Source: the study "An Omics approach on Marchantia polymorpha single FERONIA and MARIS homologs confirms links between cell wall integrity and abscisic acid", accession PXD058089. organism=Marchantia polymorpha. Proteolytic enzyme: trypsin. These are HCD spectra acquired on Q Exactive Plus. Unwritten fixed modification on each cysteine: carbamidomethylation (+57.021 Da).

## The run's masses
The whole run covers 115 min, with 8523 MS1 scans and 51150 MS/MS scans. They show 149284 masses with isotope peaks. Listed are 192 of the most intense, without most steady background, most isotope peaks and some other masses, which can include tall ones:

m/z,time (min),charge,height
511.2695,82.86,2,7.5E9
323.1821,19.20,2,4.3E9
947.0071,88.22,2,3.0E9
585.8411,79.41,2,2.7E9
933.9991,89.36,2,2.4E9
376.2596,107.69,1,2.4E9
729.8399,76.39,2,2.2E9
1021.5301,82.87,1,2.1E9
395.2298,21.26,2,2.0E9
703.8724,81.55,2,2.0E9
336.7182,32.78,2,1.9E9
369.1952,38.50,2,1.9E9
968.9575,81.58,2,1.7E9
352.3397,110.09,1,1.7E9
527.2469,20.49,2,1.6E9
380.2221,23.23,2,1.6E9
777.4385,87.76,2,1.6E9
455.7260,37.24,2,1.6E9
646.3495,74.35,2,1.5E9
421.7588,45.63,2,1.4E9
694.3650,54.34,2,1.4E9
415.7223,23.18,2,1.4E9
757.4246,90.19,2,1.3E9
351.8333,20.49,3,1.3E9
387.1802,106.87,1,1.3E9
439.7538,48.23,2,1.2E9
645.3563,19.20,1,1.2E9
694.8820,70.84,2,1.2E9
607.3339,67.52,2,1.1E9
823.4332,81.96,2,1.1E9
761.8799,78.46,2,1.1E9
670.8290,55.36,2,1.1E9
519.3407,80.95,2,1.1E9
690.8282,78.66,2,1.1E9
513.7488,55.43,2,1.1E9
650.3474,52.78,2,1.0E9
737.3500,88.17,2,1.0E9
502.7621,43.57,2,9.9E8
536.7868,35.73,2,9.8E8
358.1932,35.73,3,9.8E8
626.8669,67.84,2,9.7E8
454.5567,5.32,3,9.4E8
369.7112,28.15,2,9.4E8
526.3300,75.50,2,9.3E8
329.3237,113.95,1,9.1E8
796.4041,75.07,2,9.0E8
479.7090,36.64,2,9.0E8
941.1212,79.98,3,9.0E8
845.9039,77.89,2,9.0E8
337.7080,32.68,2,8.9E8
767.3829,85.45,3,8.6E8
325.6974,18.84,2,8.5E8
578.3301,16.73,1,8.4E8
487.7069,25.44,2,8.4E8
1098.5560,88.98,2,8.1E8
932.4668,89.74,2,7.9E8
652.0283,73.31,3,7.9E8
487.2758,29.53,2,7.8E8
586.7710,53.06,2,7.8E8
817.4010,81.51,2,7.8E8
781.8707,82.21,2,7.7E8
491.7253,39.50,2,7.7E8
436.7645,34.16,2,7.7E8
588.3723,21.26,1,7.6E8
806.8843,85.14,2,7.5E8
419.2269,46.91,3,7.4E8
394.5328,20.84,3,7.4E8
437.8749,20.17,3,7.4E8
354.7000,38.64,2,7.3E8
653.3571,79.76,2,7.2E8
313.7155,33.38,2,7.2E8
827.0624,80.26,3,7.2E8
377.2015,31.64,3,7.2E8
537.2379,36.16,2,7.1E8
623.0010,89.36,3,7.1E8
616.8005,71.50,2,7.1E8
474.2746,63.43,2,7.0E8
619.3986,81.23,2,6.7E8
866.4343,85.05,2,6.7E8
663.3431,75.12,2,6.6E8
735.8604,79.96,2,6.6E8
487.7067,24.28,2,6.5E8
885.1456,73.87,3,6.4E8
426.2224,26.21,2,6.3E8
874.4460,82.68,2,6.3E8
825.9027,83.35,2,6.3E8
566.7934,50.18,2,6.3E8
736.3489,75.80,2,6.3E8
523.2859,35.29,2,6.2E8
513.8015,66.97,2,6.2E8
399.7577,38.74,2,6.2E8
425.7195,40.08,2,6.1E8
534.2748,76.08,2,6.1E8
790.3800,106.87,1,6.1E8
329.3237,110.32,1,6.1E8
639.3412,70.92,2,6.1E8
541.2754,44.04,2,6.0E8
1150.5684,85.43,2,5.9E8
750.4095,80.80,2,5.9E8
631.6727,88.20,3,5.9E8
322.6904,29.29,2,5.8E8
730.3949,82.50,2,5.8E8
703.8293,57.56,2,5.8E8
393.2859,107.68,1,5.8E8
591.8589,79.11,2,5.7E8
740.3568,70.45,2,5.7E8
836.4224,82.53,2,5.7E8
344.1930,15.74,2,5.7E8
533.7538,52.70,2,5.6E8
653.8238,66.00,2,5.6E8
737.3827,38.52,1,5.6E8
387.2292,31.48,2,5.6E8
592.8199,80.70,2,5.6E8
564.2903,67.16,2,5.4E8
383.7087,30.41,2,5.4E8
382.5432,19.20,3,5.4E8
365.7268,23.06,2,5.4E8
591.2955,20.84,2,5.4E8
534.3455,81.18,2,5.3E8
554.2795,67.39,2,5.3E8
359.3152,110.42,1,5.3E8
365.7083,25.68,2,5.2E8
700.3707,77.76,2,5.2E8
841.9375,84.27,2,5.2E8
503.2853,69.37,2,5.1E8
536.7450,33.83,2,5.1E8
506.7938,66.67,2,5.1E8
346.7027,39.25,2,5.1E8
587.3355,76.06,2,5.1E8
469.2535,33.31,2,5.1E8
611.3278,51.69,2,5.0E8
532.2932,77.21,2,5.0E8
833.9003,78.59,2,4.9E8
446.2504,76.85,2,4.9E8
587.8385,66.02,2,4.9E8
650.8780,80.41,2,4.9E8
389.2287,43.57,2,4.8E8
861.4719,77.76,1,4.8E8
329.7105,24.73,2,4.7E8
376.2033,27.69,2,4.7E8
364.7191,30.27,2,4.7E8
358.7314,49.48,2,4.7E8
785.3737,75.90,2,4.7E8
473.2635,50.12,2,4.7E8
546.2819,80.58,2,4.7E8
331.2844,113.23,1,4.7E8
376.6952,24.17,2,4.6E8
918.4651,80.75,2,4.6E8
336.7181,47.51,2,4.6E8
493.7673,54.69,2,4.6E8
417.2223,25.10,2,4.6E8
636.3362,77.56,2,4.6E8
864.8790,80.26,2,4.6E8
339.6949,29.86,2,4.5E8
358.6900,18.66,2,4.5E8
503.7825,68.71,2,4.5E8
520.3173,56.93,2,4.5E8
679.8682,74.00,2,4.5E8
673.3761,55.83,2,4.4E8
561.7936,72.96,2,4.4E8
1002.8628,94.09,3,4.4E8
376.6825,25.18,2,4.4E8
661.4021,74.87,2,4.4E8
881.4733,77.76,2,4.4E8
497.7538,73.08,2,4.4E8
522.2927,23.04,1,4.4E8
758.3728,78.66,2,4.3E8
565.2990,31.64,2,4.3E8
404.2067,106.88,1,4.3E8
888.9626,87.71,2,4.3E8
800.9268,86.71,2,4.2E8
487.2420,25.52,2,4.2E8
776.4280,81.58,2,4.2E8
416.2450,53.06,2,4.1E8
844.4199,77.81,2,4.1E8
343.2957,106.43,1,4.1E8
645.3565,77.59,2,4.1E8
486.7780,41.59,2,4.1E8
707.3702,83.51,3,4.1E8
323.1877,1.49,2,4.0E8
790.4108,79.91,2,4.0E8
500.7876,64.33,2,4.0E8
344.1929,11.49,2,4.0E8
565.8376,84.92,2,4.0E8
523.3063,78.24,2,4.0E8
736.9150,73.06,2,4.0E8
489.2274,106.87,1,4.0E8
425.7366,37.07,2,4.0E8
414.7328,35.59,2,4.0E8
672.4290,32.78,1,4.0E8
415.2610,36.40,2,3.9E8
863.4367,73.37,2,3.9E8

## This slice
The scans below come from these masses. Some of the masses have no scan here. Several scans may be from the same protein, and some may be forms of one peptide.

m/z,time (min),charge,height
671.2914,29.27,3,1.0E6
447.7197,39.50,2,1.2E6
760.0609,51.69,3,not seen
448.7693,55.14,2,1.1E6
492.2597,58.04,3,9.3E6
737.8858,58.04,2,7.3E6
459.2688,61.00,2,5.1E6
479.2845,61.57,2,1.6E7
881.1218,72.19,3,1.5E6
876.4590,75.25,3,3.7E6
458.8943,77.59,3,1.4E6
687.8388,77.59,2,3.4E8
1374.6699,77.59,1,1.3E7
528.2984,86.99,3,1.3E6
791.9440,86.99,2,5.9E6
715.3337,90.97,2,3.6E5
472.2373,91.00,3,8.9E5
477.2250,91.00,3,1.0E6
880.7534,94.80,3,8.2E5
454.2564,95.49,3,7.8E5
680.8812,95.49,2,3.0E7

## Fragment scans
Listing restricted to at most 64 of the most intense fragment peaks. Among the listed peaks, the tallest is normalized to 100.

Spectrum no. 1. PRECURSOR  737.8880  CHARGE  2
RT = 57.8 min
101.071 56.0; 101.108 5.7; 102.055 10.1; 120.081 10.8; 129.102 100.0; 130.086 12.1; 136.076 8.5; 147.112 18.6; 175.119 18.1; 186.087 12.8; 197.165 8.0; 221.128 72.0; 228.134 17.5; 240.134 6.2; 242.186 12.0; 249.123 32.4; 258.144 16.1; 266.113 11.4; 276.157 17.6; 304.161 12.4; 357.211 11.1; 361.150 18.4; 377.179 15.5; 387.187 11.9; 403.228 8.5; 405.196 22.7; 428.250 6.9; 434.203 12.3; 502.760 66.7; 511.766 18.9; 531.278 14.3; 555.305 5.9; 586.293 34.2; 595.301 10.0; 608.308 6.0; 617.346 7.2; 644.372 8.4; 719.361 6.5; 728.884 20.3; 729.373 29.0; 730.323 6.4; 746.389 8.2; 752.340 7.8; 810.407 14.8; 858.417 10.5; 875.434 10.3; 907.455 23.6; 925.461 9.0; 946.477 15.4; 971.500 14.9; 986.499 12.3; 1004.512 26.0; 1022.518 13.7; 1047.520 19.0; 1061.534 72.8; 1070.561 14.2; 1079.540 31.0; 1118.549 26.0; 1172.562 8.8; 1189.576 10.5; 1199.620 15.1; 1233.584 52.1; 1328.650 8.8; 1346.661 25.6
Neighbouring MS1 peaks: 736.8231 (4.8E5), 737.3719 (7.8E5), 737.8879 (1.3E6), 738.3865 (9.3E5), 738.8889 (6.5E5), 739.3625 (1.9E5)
Proposed peptide: KLDATAEELVEEK - 0.99
Peak assignments: a1 101.108, immonium E 102.055, y1-H2O 129.102, y1-NH3 130.086, y1 147.112, b2 242.186, y2-H2O 258.144, y2 276.157, b3 357.211, y3-H2O 387.187, y3 405.196, b4 428.250, y5 617.346, parent-H2O²⁺ 728.884, b7 729.373, y6 746.389, b8 858.417, y7 875.434, y8 946.477, b9 971.500, y9 1047.520, b10 1070.561, y10 1118.549, b11 1199.620, y11 1233.584, b12 1328.650, y12 1346.661

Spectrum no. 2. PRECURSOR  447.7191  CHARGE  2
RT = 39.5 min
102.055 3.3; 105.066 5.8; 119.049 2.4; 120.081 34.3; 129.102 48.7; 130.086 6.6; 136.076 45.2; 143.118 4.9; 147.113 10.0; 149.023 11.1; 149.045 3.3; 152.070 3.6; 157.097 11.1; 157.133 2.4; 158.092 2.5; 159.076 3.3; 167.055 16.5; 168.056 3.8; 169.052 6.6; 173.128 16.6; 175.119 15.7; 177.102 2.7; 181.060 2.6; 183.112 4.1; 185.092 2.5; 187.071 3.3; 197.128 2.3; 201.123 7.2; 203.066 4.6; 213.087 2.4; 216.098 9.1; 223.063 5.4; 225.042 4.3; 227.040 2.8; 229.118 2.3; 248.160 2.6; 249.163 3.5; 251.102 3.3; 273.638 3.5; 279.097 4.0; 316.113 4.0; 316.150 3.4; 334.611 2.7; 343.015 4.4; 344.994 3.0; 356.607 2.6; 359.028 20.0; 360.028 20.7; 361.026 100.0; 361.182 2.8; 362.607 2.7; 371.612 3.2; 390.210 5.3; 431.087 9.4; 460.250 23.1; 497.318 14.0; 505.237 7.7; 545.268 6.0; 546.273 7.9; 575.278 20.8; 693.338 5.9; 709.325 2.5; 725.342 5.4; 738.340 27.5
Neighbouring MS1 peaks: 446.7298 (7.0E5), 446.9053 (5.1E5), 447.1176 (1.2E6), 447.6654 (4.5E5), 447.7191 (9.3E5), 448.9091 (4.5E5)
Proposed peptide: GVYDGLDR - 0.95
Peak assignments: a2 129.102, immonium Y 136.076, b2 157.097, y1-NH3 158.092, y1 175.119, y4 460.250, y5 575.278, y6 738.340

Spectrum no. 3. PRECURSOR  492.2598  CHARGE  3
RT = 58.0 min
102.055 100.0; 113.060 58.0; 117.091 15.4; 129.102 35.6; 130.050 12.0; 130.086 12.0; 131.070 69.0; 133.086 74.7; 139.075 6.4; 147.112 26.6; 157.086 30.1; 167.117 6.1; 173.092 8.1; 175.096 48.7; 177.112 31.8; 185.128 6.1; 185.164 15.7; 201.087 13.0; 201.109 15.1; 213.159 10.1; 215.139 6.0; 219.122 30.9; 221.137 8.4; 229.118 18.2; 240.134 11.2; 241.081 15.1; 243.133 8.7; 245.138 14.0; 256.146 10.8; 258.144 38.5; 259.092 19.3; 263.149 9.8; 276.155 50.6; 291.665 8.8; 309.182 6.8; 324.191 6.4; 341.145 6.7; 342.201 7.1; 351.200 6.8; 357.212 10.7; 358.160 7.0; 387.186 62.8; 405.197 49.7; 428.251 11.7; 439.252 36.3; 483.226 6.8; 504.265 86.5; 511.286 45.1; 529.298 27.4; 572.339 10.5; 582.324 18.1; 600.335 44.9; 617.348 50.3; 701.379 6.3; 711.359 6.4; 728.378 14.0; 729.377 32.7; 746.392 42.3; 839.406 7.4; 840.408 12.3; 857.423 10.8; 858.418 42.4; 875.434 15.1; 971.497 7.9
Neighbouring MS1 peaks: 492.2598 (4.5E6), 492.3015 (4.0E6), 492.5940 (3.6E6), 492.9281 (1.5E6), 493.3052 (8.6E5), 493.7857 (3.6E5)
Same neutral mass as scan 1, in a different charge state and at about the same time. The peaks in common include scan 1's b8, b9, y1, y2, y3, y5, y6 and y7.
Proposed peptide: KLDATAEELVEEK - 0.99
Peak assignments: immonium E 102.055, y1-H2O 129.102, y1-NH3 130.086, y1 147.112, internal AT 173.092, internal LV-CO 185.164, internal AE 201.087, internal LV 213.159, internal EL-CO 215.139, internal LD 229.118, internal EE-H2O 241.081, internal EL 243.133, b5-H2O²⁺ 256.146, y2-H2O 258.144, internal EE 259.092, y2 276.155, b6-H2O²⁺ 291.665, internal ELV-H2O 324.191, internal ELV 342.201, b3 357.212, internal VEE 358.160, y3-H2O 387.186, y3 405.197, b4 428.251, y4 504.265, b5-H2O 511.286, b5 529.298, a6 572.339, b6-H2O 582.324, b6 600.335, y5 617.348, a7 701.379, b7-H2O 711.359, y6-H2O 728.378, b7 729.377, y6 746.392, b8-H2O 840.408, y7-H2O 857.423, b8 858.418, y7 875.434, b9 971.497

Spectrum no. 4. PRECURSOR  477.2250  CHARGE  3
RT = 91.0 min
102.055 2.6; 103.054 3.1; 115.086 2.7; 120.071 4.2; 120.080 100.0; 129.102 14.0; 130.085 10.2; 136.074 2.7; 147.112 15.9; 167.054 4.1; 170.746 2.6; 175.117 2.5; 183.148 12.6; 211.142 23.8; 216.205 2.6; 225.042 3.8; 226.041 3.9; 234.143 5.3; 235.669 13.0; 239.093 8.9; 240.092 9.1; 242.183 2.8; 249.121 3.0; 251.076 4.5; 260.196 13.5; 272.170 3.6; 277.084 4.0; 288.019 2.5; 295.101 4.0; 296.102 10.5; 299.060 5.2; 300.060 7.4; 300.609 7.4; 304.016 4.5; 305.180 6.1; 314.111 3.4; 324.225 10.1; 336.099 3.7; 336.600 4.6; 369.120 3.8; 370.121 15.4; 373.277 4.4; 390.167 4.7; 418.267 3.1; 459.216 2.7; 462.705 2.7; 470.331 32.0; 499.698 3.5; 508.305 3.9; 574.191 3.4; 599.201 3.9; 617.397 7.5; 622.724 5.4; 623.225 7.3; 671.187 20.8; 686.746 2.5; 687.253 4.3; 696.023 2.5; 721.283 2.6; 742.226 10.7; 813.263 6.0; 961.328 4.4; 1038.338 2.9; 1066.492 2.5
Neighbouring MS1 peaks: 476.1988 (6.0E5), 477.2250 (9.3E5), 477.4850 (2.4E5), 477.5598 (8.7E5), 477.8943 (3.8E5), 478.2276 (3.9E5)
Proposed peptide: M[Oxidation]ELIDAAFPLLK, carrying an iron(III) ion in place of three protons (+52.911 Da) at an undetermined site - 0.90
Peak assignments: immonium E 102.055, immonium F 120.080, y1-H2O 129.102, y1-NH3 130.085, y1 147.112, internal PL-CO 183.148, internal PL 211.142, y4²⁺ 235.669, y2-H2O 242.183, y2 260.196, b2 277.084, internal PLL 324.225, y3 373.277, b3 390.167, y4 470.331, y5 617.397, b5 671.187, b6 742.226, b7 813.263

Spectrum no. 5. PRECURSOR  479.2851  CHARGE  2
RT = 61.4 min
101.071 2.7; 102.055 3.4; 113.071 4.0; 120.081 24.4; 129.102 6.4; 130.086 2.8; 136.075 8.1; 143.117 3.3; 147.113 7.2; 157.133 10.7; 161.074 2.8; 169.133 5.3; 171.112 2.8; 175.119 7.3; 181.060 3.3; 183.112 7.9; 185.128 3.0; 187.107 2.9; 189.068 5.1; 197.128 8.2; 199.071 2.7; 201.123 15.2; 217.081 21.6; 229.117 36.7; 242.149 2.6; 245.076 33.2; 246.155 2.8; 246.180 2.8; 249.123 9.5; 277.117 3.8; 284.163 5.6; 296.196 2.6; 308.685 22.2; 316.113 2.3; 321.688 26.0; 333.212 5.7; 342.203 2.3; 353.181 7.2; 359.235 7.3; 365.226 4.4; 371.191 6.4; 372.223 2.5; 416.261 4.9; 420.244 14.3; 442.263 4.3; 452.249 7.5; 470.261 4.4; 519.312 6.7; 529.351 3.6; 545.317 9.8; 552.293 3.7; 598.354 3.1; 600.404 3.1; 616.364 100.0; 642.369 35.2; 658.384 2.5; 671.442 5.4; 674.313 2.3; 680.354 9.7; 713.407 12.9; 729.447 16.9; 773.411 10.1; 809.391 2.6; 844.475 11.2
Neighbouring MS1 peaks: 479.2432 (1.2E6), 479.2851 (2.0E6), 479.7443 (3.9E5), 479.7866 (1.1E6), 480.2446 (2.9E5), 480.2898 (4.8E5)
Proposed peptide: LDIPVSSVK - 0.99
Peak assignments: y1-H2O 129.102, y1-NH3 130.086, y1 147.113, internal PV-CO 169.133, internal VS 187.107, internal PV 197.128, a2 201.123, b2 229.117, y2 246.180, y6²⁺ 308.685, y3 333.212, b3 342.203, y7²⁺ 365.226, internal PVSS 371.191, y4 420.244, internal PVSSV 470.261, y5 519.312, y6-H2O 598.354, y6 616.364, y7 729.447, y8 844.475
Another precursor seems to contribute: DEAPWLAR, 2+, precursor 479.24. Ions: y1 175.119, b2 245.076, y2 246.155, b3 316.113, y4 545.317, y5 642.369, y6 713.407

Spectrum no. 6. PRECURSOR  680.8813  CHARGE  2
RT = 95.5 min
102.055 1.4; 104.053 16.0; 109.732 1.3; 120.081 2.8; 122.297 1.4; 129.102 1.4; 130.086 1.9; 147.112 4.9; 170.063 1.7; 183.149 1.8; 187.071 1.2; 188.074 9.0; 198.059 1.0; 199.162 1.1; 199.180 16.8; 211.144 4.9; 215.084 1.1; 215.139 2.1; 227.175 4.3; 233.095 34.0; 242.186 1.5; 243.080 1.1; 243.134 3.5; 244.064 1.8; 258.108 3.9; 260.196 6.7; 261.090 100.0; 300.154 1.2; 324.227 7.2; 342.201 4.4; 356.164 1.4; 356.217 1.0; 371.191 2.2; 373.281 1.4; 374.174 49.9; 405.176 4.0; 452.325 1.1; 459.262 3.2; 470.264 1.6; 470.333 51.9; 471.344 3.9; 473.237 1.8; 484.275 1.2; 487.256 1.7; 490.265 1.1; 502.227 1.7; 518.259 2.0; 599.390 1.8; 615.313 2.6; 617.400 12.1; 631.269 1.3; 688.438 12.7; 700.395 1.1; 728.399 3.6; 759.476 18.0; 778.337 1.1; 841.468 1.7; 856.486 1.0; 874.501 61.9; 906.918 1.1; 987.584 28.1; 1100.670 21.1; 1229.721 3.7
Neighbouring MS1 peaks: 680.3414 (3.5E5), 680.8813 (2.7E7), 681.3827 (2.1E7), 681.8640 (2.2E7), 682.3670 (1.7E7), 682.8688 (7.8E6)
Relative to scan 4, the neutral mass is about 68.91 Da lighter. The peaks in common include that scan's y1, y2, y3, y4 and y5.
Proposed peptide: MELIDAAFPLLK - 0.99
Peak assignments: immonium E 102.055, immonium M 104.053, immonium F 120.081, y1-H2O 129.102, y1-NH3 130.086, y1 147.112, internal PL-CO 183.149, internal DA 187.071, internal LI-CO 199.180, internal PL 211.144, internal EL-CO 215.139, internal LI 227.175, a2 233.095, y2-H2O 242.186, b2-H2O 243.080, internal EL 243.134, internal DAA 258.108, y2 260.196, b2 261.090, internal IDA 300.154, internal PLL 324.227, internal LID 342.201, b3-H2O 356.164, internal ELI 356.217, internal IDAA 371.191, y3 373.281, b3 374.174, internal DAAF 405.176, y4-H2O 452.325, a4 459.262, y4 470.333, b4 487.256, y5 617.400, y6 688.438, y7 759.476, y8-H2O 856.486, y8 874.501, y9 987.584, y10 1100.670, y11 1229.721

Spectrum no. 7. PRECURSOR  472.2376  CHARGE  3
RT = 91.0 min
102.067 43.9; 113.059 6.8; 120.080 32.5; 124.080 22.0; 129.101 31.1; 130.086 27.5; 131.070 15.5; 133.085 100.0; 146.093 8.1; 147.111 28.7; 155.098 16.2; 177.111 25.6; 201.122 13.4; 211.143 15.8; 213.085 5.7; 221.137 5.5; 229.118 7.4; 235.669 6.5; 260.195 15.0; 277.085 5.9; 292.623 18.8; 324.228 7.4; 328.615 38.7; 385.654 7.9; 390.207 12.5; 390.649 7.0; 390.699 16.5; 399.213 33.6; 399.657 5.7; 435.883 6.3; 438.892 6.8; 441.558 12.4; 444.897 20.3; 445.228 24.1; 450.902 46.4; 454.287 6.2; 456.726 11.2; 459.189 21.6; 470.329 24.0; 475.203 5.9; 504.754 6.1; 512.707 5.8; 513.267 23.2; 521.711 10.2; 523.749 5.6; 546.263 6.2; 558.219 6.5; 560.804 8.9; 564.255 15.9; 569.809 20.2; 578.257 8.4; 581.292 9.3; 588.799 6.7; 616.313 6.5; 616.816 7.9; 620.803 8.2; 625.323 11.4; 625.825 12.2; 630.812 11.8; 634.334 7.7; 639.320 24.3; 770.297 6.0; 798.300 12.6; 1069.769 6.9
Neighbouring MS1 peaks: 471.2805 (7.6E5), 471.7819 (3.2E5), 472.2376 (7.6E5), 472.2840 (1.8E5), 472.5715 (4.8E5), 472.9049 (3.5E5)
Compared with scan 4, the neutral mass is about 14.96 Da lighter. Recurring here: that scan's b2, y1, y2, y4 and y4²⁺. Shifted by that mass: scan 4's b7 to 798.300.
Proposed peptide: M[Oxidation]ELIDAAFPLLK plus a calcium ion in place of two protons (+37.947 Da), site not determined - 0.90
Peak assignments: immonium F 120.080, y1-H2O 129.101, y1-NH3 130.086, y1 147.111, b2-CH4SO 213.085, y4²⁺ 235.669, y2 260.195, b2 277.085, internal PLL 324.228, parent-CH4SO³⁺ 450.902, y8²⁺ 456.726, y4 470.329, y9-NH3²⁺ 504.754, y9²⁺ 513.267, y10-H2O²⁺ 560.804, y10²⁺ 569.809, y11-H2O²⁺ 625.323, y11-NH3²⁺ 625.825, y11²⁺ 634.334, a7 770.297, b7 798.300

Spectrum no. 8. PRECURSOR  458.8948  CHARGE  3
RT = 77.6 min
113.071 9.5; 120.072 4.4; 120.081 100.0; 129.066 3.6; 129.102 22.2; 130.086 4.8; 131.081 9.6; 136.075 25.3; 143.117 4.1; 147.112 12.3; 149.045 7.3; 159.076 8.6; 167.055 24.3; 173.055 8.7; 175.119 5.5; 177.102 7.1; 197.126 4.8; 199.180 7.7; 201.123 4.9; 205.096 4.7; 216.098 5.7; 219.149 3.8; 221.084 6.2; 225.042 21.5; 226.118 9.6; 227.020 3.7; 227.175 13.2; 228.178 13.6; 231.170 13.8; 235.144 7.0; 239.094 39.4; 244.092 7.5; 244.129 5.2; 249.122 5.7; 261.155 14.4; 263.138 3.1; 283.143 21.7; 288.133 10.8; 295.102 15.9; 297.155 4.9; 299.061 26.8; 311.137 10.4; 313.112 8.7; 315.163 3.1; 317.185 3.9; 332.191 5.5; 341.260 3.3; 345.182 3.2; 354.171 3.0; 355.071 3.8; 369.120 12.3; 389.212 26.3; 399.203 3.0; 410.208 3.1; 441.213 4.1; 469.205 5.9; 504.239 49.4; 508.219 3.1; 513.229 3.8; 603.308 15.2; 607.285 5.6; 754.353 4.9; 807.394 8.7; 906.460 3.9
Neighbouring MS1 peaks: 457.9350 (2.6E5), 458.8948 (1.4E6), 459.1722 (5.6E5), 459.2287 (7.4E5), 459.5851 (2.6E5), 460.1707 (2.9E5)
Proposed peptide: GTFYVGFVDGANK - 0.99
Peak assignments: immonium F 120.081, internal GA 129.066, y1-H2O 129.102, y1-NH3 130.086, y2²⁺ 131.081, immonium Y 136.075, y1 147.112, b2 159.076, internal DG 173.055, internal GF-CO 177.102, internal GF 205.096, internal YV-CO 235.144, internal DGA 244.092, y2-NH3 244.129, internal TF 249.122, y2 261.155, internal YV 263.138, internal FY-CO 283.143, b3-H2O 288.133, internal FY 311.137, y3-NH3 315.163, y3 332.191, y4 389.212, internal FYV 410.208, a4 441.213, b4 469.205, y5 504.239, y6 603.308, b6-H2O 607.285, b7-H2O 754.353, y8 807.394, y9 906.460

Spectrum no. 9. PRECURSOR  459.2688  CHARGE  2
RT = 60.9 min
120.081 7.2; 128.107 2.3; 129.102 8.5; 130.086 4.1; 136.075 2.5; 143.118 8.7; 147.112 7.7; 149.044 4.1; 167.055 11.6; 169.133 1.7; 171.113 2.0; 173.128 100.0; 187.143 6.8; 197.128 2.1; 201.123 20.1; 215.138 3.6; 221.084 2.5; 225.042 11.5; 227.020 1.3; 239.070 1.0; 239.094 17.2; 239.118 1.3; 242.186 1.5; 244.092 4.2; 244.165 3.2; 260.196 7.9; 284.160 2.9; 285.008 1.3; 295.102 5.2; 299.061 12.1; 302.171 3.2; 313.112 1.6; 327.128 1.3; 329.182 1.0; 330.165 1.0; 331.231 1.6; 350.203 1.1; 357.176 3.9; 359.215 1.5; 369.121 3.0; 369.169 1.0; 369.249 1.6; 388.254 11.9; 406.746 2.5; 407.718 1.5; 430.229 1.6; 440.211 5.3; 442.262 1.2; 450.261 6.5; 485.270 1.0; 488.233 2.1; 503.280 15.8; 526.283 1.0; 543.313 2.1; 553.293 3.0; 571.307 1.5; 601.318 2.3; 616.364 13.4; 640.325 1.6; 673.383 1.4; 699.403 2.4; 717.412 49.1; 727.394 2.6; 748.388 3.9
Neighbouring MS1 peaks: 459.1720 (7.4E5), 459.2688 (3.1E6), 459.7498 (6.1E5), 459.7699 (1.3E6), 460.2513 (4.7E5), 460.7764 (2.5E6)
Proposed peptide: SLTLDGALK - 0.99
Peak assignments: y1-H2O 129.102, y1-NH3 130.086, y1 147.112, a2 173.128, internal LT-CO 187.143, internal LT-H2O 197.128, b2 201.123, internal LT 215.138, y2-H2O 242.186, internal DGA 244.092, y2 260.196, b3-H2O 284.160, b3 302.171, internal TLD 330.165, y3 331.231, y7-H2O²⁺ 350.203, internal LDGA 357.176, y4 388.254, y8-H2O²⁺ 406.746, parent-H2O²⁺ 450.261, y5-H2O 485.270, y5 503.280, y6 616.364, b7-H2O 640.325, y7-H2O 699.403, y7 717.412

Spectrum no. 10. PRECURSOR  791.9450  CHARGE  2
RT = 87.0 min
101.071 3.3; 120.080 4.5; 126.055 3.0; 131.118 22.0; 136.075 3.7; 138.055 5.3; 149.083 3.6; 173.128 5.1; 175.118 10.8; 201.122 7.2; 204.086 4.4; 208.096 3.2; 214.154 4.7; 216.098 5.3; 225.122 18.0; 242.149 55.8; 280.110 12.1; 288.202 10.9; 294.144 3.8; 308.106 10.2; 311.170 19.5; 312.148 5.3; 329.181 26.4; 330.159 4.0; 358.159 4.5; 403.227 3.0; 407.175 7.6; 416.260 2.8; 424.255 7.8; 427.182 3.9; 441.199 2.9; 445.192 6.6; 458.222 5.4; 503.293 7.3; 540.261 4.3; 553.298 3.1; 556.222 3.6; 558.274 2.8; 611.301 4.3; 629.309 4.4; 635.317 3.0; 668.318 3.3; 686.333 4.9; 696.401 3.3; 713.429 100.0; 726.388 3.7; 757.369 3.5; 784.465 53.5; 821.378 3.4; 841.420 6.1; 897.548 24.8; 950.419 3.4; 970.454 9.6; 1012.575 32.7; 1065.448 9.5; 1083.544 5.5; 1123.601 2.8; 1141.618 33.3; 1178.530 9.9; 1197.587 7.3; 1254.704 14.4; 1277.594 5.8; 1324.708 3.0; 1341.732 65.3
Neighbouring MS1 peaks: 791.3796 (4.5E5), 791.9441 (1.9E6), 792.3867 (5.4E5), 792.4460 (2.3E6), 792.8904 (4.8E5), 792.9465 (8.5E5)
Proposed peptide: IQSLEDLAPLSQLR - 0.99
Peak assignments: immonium Q 101.071, internal SL-CO 173.128, y1 175.118, internal SL 201.122, a2 214.154, internal QS 216.098, b2-NH3 225.122, b2 242.149, y2 288.202, b3-H2O 311.170, b3 329.181, internal LED 358.159, y3 416.260, b4-H2O 424.255, internal SLED 445.192, internal QSLE 458.222, y4 503.293, b5-H2O 553.298, b6-H2O 668.318, b6 686.333, y6-NH3 696.401, y6 713.429, y13-H2O²⁺ 726.388, y7 784.465, y8 897.548, y9 1012.575, y10-H2O 1123.601, y10 1141.618, y11 1254.704, y12-NH3 1324.708, y12 1341.732
Another precursor seems to contribute: CFVLDEADEMLSR, 2+, precursor 792.86. Ions: b2 308.106, b3 407.175, y5 635.317, y7 821.378, y8 950.419, y9 1065.448, y10 1178.530, y11 1277.594

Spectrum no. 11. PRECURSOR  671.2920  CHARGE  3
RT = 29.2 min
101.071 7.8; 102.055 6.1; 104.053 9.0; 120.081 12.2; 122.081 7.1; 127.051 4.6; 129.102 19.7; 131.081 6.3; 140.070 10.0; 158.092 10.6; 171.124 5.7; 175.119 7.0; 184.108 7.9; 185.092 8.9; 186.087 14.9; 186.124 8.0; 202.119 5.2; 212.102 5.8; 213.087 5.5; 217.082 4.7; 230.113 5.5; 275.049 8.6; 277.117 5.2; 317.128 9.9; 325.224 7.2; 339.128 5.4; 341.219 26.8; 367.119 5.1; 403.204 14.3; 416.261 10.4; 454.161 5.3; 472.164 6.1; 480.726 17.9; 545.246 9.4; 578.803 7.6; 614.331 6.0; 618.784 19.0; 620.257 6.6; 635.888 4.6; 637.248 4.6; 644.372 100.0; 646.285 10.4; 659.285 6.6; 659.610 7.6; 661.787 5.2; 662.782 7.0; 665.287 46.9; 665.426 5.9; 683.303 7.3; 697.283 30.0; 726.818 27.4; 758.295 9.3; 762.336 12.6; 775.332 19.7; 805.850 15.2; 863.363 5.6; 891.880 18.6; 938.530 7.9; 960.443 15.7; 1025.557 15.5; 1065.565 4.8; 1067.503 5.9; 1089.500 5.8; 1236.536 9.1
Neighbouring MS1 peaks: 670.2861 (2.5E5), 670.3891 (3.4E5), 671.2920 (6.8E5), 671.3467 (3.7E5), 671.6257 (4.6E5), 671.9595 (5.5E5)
Proposed peptide: QTGDSASEFEGKENEGGNR - 0.99
Peak assignments: a1 101.071, immonium E 102.055, immonium F 120.081, y1-NH3 158.092, y1 175.119, internal GK 186.124, a2 202.119, b2-H2O 212.102, b2-NH3 213.087, internal SE 217.082, b2 230.113, internal EF 277.117, y4 403.204, b5-NH3 472.164, y9²⁺ 480.726, y10²⁺ 545.246, y11²⁺ 618.784, y6 646.285, parent-H2O³⁺ 665.287, y12²⁺ 683.303, y13²⁺ 726.818, b8-H2O 758.295, y14²⁺ 762.336, y7 775.332, y15²⁺ 805.850, y16²⁺ 863.363, y17²⁺ 891.880, y9 960.443, y10 1089.500, y11 1236.536
Another precursor seems to contribute: NAMSGSEPVKPPK, 2+, precursor 671.35. Ions: b2 186.087, b3 317.128, y3 341.219, y9 938.530, y10 1025.557

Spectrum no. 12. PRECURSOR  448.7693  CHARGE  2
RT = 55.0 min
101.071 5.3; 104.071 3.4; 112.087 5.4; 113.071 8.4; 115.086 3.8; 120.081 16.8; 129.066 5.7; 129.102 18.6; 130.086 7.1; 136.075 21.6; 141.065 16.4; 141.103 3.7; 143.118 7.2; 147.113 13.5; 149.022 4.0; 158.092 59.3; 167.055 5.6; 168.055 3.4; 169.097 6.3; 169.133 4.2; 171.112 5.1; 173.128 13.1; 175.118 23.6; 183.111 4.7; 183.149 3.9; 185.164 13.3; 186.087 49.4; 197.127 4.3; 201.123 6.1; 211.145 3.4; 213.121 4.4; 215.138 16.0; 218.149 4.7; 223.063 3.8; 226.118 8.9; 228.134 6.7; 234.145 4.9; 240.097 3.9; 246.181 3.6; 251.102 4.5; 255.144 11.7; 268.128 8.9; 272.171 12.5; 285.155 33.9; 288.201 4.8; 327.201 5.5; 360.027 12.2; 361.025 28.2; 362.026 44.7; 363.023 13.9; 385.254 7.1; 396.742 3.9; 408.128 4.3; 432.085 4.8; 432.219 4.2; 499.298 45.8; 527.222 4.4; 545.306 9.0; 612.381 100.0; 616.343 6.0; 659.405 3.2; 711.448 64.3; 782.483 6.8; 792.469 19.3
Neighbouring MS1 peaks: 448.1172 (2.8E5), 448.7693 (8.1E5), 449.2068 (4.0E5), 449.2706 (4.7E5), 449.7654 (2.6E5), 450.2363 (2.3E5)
Proposed peptide: NAVINLPR - 0.99
Peak assignments: immonium R-NH3 112.087, internal AV-CO 143.118, a2 158.092, internal AV 171.112, y1 175.118, internal LP-CO 183.149, b2 186.087, internal LP 211.145, internal IN 228.134, y2-NH3 255.144, b3-NH3 268.128, y2 272.171, b3 285.155, internal VIN 327.201, y3 385.254, y4 499.298, y5 612.381, y6 711.448, y7 782.483

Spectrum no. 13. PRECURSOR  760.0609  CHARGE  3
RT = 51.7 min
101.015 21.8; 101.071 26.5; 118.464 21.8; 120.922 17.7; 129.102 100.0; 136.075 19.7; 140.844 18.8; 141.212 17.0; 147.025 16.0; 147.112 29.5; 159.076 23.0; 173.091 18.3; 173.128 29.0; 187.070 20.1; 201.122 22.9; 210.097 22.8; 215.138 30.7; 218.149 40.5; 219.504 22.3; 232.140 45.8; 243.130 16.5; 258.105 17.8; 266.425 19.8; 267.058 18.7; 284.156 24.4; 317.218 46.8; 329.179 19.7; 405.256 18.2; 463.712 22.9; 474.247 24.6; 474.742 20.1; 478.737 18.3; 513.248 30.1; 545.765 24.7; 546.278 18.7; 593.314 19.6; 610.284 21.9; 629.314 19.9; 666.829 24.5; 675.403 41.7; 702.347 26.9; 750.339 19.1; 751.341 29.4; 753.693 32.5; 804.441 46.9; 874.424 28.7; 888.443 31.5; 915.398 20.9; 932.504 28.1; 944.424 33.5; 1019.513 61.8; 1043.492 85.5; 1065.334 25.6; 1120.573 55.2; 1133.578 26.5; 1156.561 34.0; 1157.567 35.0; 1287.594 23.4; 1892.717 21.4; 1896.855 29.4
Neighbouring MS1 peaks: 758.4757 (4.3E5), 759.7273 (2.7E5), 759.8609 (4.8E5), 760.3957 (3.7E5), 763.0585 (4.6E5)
Proposed peptide: KPGTDQESTVITSQESTAVVAK picked at isotope +2 - 0.90
Peak assignments: immonium Q 101.071, y1-H2O 129.102, y1 147.112, y2-NH3 201.122, y2 218.149, y3 317.218, b9-H2O²⁺ 463.712, b10-H2O²⁺ 513.248, b6-NH3 610.284, b12²⁺ 629.314, y7 675.403, y8 804.441, y9 932.504, b9 944.424, b10 1043.492, y11 1120.573

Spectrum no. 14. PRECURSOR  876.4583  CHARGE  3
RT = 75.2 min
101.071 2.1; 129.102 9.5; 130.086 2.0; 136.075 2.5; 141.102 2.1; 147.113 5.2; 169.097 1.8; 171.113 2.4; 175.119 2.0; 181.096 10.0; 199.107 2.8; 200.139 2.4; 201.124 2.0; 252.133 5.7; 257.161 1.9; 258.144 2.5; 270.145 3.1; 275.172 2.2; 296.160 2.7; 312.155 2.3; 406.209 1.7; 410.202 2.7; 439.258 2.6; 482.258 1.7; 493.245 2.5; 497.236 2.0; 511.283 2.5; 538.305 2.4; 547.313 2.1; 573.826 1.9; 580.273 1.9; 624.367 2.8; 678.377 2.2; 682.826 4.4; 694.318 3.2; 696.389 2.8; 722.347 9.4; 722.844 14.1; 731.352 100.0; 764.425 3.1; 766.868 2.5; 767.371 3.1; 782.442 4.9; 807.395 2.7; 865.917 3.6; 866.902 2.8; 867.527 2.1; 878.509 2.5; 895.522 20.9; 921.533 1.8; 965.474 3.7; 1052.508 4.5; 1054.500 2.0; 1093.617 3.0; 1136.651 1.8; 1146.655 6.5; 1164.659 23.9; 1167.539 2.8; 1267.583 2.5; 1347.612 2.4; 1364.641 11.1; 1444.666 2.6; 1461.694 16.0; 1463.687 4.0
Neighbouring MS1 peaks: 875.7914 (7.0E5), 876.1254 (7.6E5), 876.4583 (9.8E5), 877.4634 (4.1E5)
Proposed peptide: KAPVDIGTLPTAPPTNSGTLNSSMQK picked at isotope +2 - 0.99
Peak assignments: immonium Q 101.071, y1-H2O 129.102, y1-NH3 130.086, internal AP-CO 141.102, y1 147.113, internal AP 169.097, internal IG 171.113, internal PT-H2O 181.096, internal PT 199.107, b2 200.139, internal PTA-H2O 252.133, y2-H2O 257.161, y2-NH3 258.144, internal PTA 270.145, y2 275.172, internal PPT 296.160, internal PVD 312.155, y3 406.209, internal PPTN 410.202, b9-H2O²⁺ 439.258, internal PVDIG 482.258, y4 493.245, internal PPTNS 497.236, b5 511.283, b11-H2O²⁺ 538.305, b11²⁺ 547.313, b12-H2O²⁺ 573.826, y5 580.273, b6 624.367, y13²⁺ 682.826, y6 694.318, y14-H2O²⁺ 722.347, y14-NH3²⁺ 722.844, y14²⁺ 731.352, b8-H2O 764.425, y15²⁺ 766.868, y15²⁺ iso1 767.371, b8 782.442, y7 807.395, y17²⁺ 865.917, a9 867.527, b9-NH3 878.509, b9 895.522, y9 965.474, y10 1052.508, b11 1093.617, b12-H2O 1146.655, b12 1164.659, y12 1267.583, y13-NH3 1347.612, y13 1364.641, y14-NH3 1444.666, y14 1461.694

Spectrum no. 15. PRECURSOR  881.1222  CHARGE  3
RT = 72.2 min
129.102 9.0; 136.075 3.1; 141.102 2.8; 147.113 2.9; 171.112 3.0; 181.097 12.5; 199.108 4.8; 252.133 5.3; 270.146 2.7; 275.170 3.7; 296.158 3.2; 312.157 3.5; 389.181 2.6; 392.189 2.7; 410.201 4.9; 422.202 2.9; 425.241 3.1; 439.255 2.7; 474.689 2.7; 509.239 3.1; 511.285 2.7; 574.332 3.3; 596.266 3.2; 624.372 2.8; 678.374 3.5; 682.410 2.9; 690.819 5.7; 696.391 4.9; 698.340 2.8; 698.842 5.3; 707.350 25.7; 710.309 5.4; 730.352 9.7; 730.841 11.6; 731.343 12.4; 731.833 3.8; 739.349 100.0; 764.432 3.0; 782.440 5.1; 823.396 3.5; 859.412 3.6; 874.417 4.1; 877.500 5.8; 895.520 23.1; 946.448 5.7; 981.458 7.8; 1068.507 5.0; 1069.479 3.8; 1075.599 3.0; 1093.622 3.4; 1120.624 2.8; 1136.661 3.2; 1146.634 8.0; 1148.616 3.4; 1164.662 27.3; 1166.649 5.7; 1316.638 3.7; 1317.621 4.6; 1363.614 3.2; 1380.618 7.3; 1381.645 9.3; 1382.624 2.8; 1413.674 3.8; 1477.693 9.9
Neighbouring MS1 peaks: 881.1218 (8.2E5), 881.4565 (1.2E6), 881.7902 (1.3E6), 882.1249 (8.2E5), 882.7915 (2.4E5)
Proposed peptide: KAPVDIGTLPTAPPTNSGTLNSSM[Oxidation]QK - 0.99
Peak assignments: y1-H2O 129.102, y1 147.113, internal IG 171.112, internal PT-H2O 181.097, internal PT 199.108, internal PTA-H2O 252.133, internal PTA 270.146, y2 275.170, internal PPT 296.158, internal PVD 312.157, internal PPTN 410.201, y3 422.202, internal PVDI 425.241, b9-H2O²⁺ 439.255, y4 509.239, b5 511.285, y5 596.266, b6 624.372, y13²⁺ 690.819, y14-CH4SO²⁺ 707.350, y6 710.309, y14-H2O²⁺ 730.352, y14-NH3²⁺ 730.841, y14-NH3²⁺ iso1 731.343, y14²⁺ 739.349, b8-H2O 764.432, b8 782.440, y7 823.396, b9-H2O 877.500, b9 895.520, y9 981.458, y10 1068.507, b11-H2O 1075.599, b11 1093.622, a12 1136.661, b12-H2O 1146.634, b12 1164.662, y13-CH4SO 1316.638, y13-NH3 1363.614, y13 1380.618, y14 1477.693

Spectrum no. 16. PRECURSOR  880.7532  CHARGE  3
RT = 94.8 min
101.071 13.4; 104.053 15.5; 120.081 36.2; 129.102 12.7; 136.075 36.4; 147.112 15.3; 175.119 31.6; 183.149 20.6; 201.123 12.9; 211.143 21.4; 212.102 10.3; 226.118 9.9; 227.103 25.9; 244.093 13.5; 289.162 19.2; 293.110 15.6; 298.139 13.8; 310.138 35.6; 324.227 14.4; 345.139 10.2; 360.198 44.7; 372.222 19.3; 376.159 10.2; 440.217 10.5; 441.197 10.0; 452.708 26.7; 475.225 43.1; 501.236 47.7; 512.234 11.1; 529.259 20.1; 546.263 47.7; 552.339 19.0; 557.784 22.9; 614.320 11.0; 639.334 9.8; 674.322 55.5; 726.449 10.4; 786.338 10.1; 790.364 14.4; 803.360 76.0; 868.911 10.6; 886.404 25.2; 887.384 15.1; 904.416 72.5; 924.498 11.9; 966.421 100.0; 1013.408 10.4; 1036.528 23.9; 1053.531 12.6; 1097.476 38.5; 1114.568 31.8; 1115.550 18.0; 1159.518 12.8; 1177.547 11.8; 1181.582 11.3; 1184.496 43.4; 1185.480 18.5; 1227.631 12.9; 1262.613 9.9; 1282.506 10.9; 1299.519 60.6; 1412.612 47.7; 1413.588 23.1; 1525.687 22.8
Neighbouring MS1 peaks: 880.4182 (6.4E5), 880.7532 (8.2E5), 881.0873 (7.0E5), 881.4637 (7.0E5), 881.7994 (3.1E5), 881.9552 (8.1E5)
Proposed peptide: QDTLAGGFNPLLLDSMYEQADANR picked at isotope +1 - 0.99
Peak assignments: a1 101.071, immonium M 104.053, immonium F 120.081, immonium Y 136.075, y1 175.119, internal PL-CO 183.149, internal PL 211.143, internal NP 212.102, b2 244.093, y2 289.162, internal YE 293.110, internal PLL 324.227, b3 345.139, y3 360.198, internal GGFN 376.159, b4-H2O 440.217, b4-NH3 441.197, y4 475.225, b5-NH3 512.234, b5 529.259, y5 546.263, internal PLLLD 552.339, y6 674.322, y7-NH3 786.338, b8 790.364, y7 803.360, b9-H2O 886.404, b9-NH3 887.384, b9 904.416, y8 966.421, y9 1097.476, y10 1184.496, b12 1227.631, y11-NH3 1282.506, y11 1299.519, y12 1412.612, y13 1525.687

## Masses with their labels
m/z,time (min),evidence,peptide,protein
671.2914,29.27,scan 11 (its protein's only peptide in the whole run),QTGDSASEFEGKENEGGNR,Peptidyl-prolyl cis-trans isomerase (A0AAF6BC96) (rests on one peptide)
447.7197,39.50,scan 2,GVYDGLDR,Uncharacterized protein (A0A176VM21)
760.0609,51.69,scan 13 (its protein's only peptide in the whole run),KPGTDQESTVITSQESTAVVAK picked at isotope +2,Uncharacterized protein (A0A176W294) (rests on one peptide)
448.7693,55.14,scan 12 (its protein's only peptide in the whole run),NAVINLPR,Peroxidase (A0AAF6BI30) (rests on one peptide)
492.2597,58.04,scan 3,KLDATAEELVEEK,Malate dehydrogenase (A0A176WUC7)
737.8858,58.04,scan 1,KLDATAEELVEEK,Malate dehydrogenase (A0A176WUC7)
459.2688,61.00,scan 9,SLTLDGALK,U2A'/phosphoprotein 32 family A C-terminal domain-containing protein (A0A176VXP0)
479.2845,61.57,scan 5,LDIPVSSVK,Malate dehydrogenase (A0A176WUC7)
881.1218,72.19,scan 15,KAPVDIGTLPTAPPTNSGTLNSSM[Oxidation]QK,Uncharacterized protein (A0A176VM21)
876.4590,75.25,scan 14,KAPVDIGTLPTAPPTNSGTLNSSMQK picked at isotope +2,Uncharacterized protein (A0A176VM21)
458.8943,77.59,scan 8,GTFYVGFVDGANK,Cupin type-1 domain-containing protein (A0A176WNE0)
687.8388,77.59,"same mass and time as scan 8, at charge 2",GTFYVGFVDGANK,Cupin type-1 domain-containing protein (A0A176WNE0)
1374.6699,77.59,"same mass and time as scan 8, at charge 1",GTFYVGFVDGANK,Cupin type-1 domain-containing protein (A0A176WNE0)
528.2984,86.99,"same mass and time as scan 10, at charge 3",IQSLEDLAPLSQLR,U2A'/phosphoprotein 32 family A C-terminal domain-containing protein (A0A176VXP0)
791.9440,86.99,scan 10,IQSLEDLAPLSQLR,U2A'/phosphoprotein 32 family A C-terminal domain-containing protein (A0A176VXP0)
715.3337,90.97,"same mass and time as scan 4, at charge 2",M[Oxidation]ELIDAAFPLLK with an iron(III) ion in place of three protons (+52.911 Da); the site is not settled,Malate dehydrogenase (A0A176WUC7)
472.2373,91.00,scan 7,M[Oxidation]ELIDAAFPLLK + a calcium ion in place of two protons (+37.947 Da) (site open),Malate dehydrogenase (A0A176WUC7)
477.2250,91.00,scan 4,"M[Oxidation]ELIDAAFPLLK plus an iron(III) ion in place of three protons (+52.911 Da), site not determined",Malate dehydrogenase (A0A176WUC7)
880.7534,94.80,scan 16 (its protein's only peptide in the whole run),QDTLAGGFNPLLLDSMYEQADANR picked at isotope +1,ENTH domain-containing protein (A0A176VMN3) (rests on one peptide)
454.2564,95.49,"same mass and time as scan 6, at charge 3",MELIDAAFPLLK,Malate dehydrogenase (A0A176WUC7)
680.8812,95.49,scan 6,MELIDAAFPLLK,Malate dehydrogenase (A0A176WUC7)

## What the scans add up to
- Scans 1, 3, 4, 5, 6 and 7: 3 peptides of Malate dehydrogenase (AXG93_2557s1030, A0A176WUC7). These scans cover residues 56-67, 172-180 and 309-321 of its 330 residues.
- Scans 2, 14 and 15: 2 peptides of Uncharacterized protein (AXG93_891s1090, A0A176VM21). These scans cover residues 167-174 and 259-284 of its 864 residues.
- Scans 9 and 10: 2 peptides of U2A'/phosphoprotein 32 family A C-terminal domain-containing protein (AXG93_3444s1140, A0A176VXP0). These scans cover residues 23-31 and 106-119 of its 463 residues.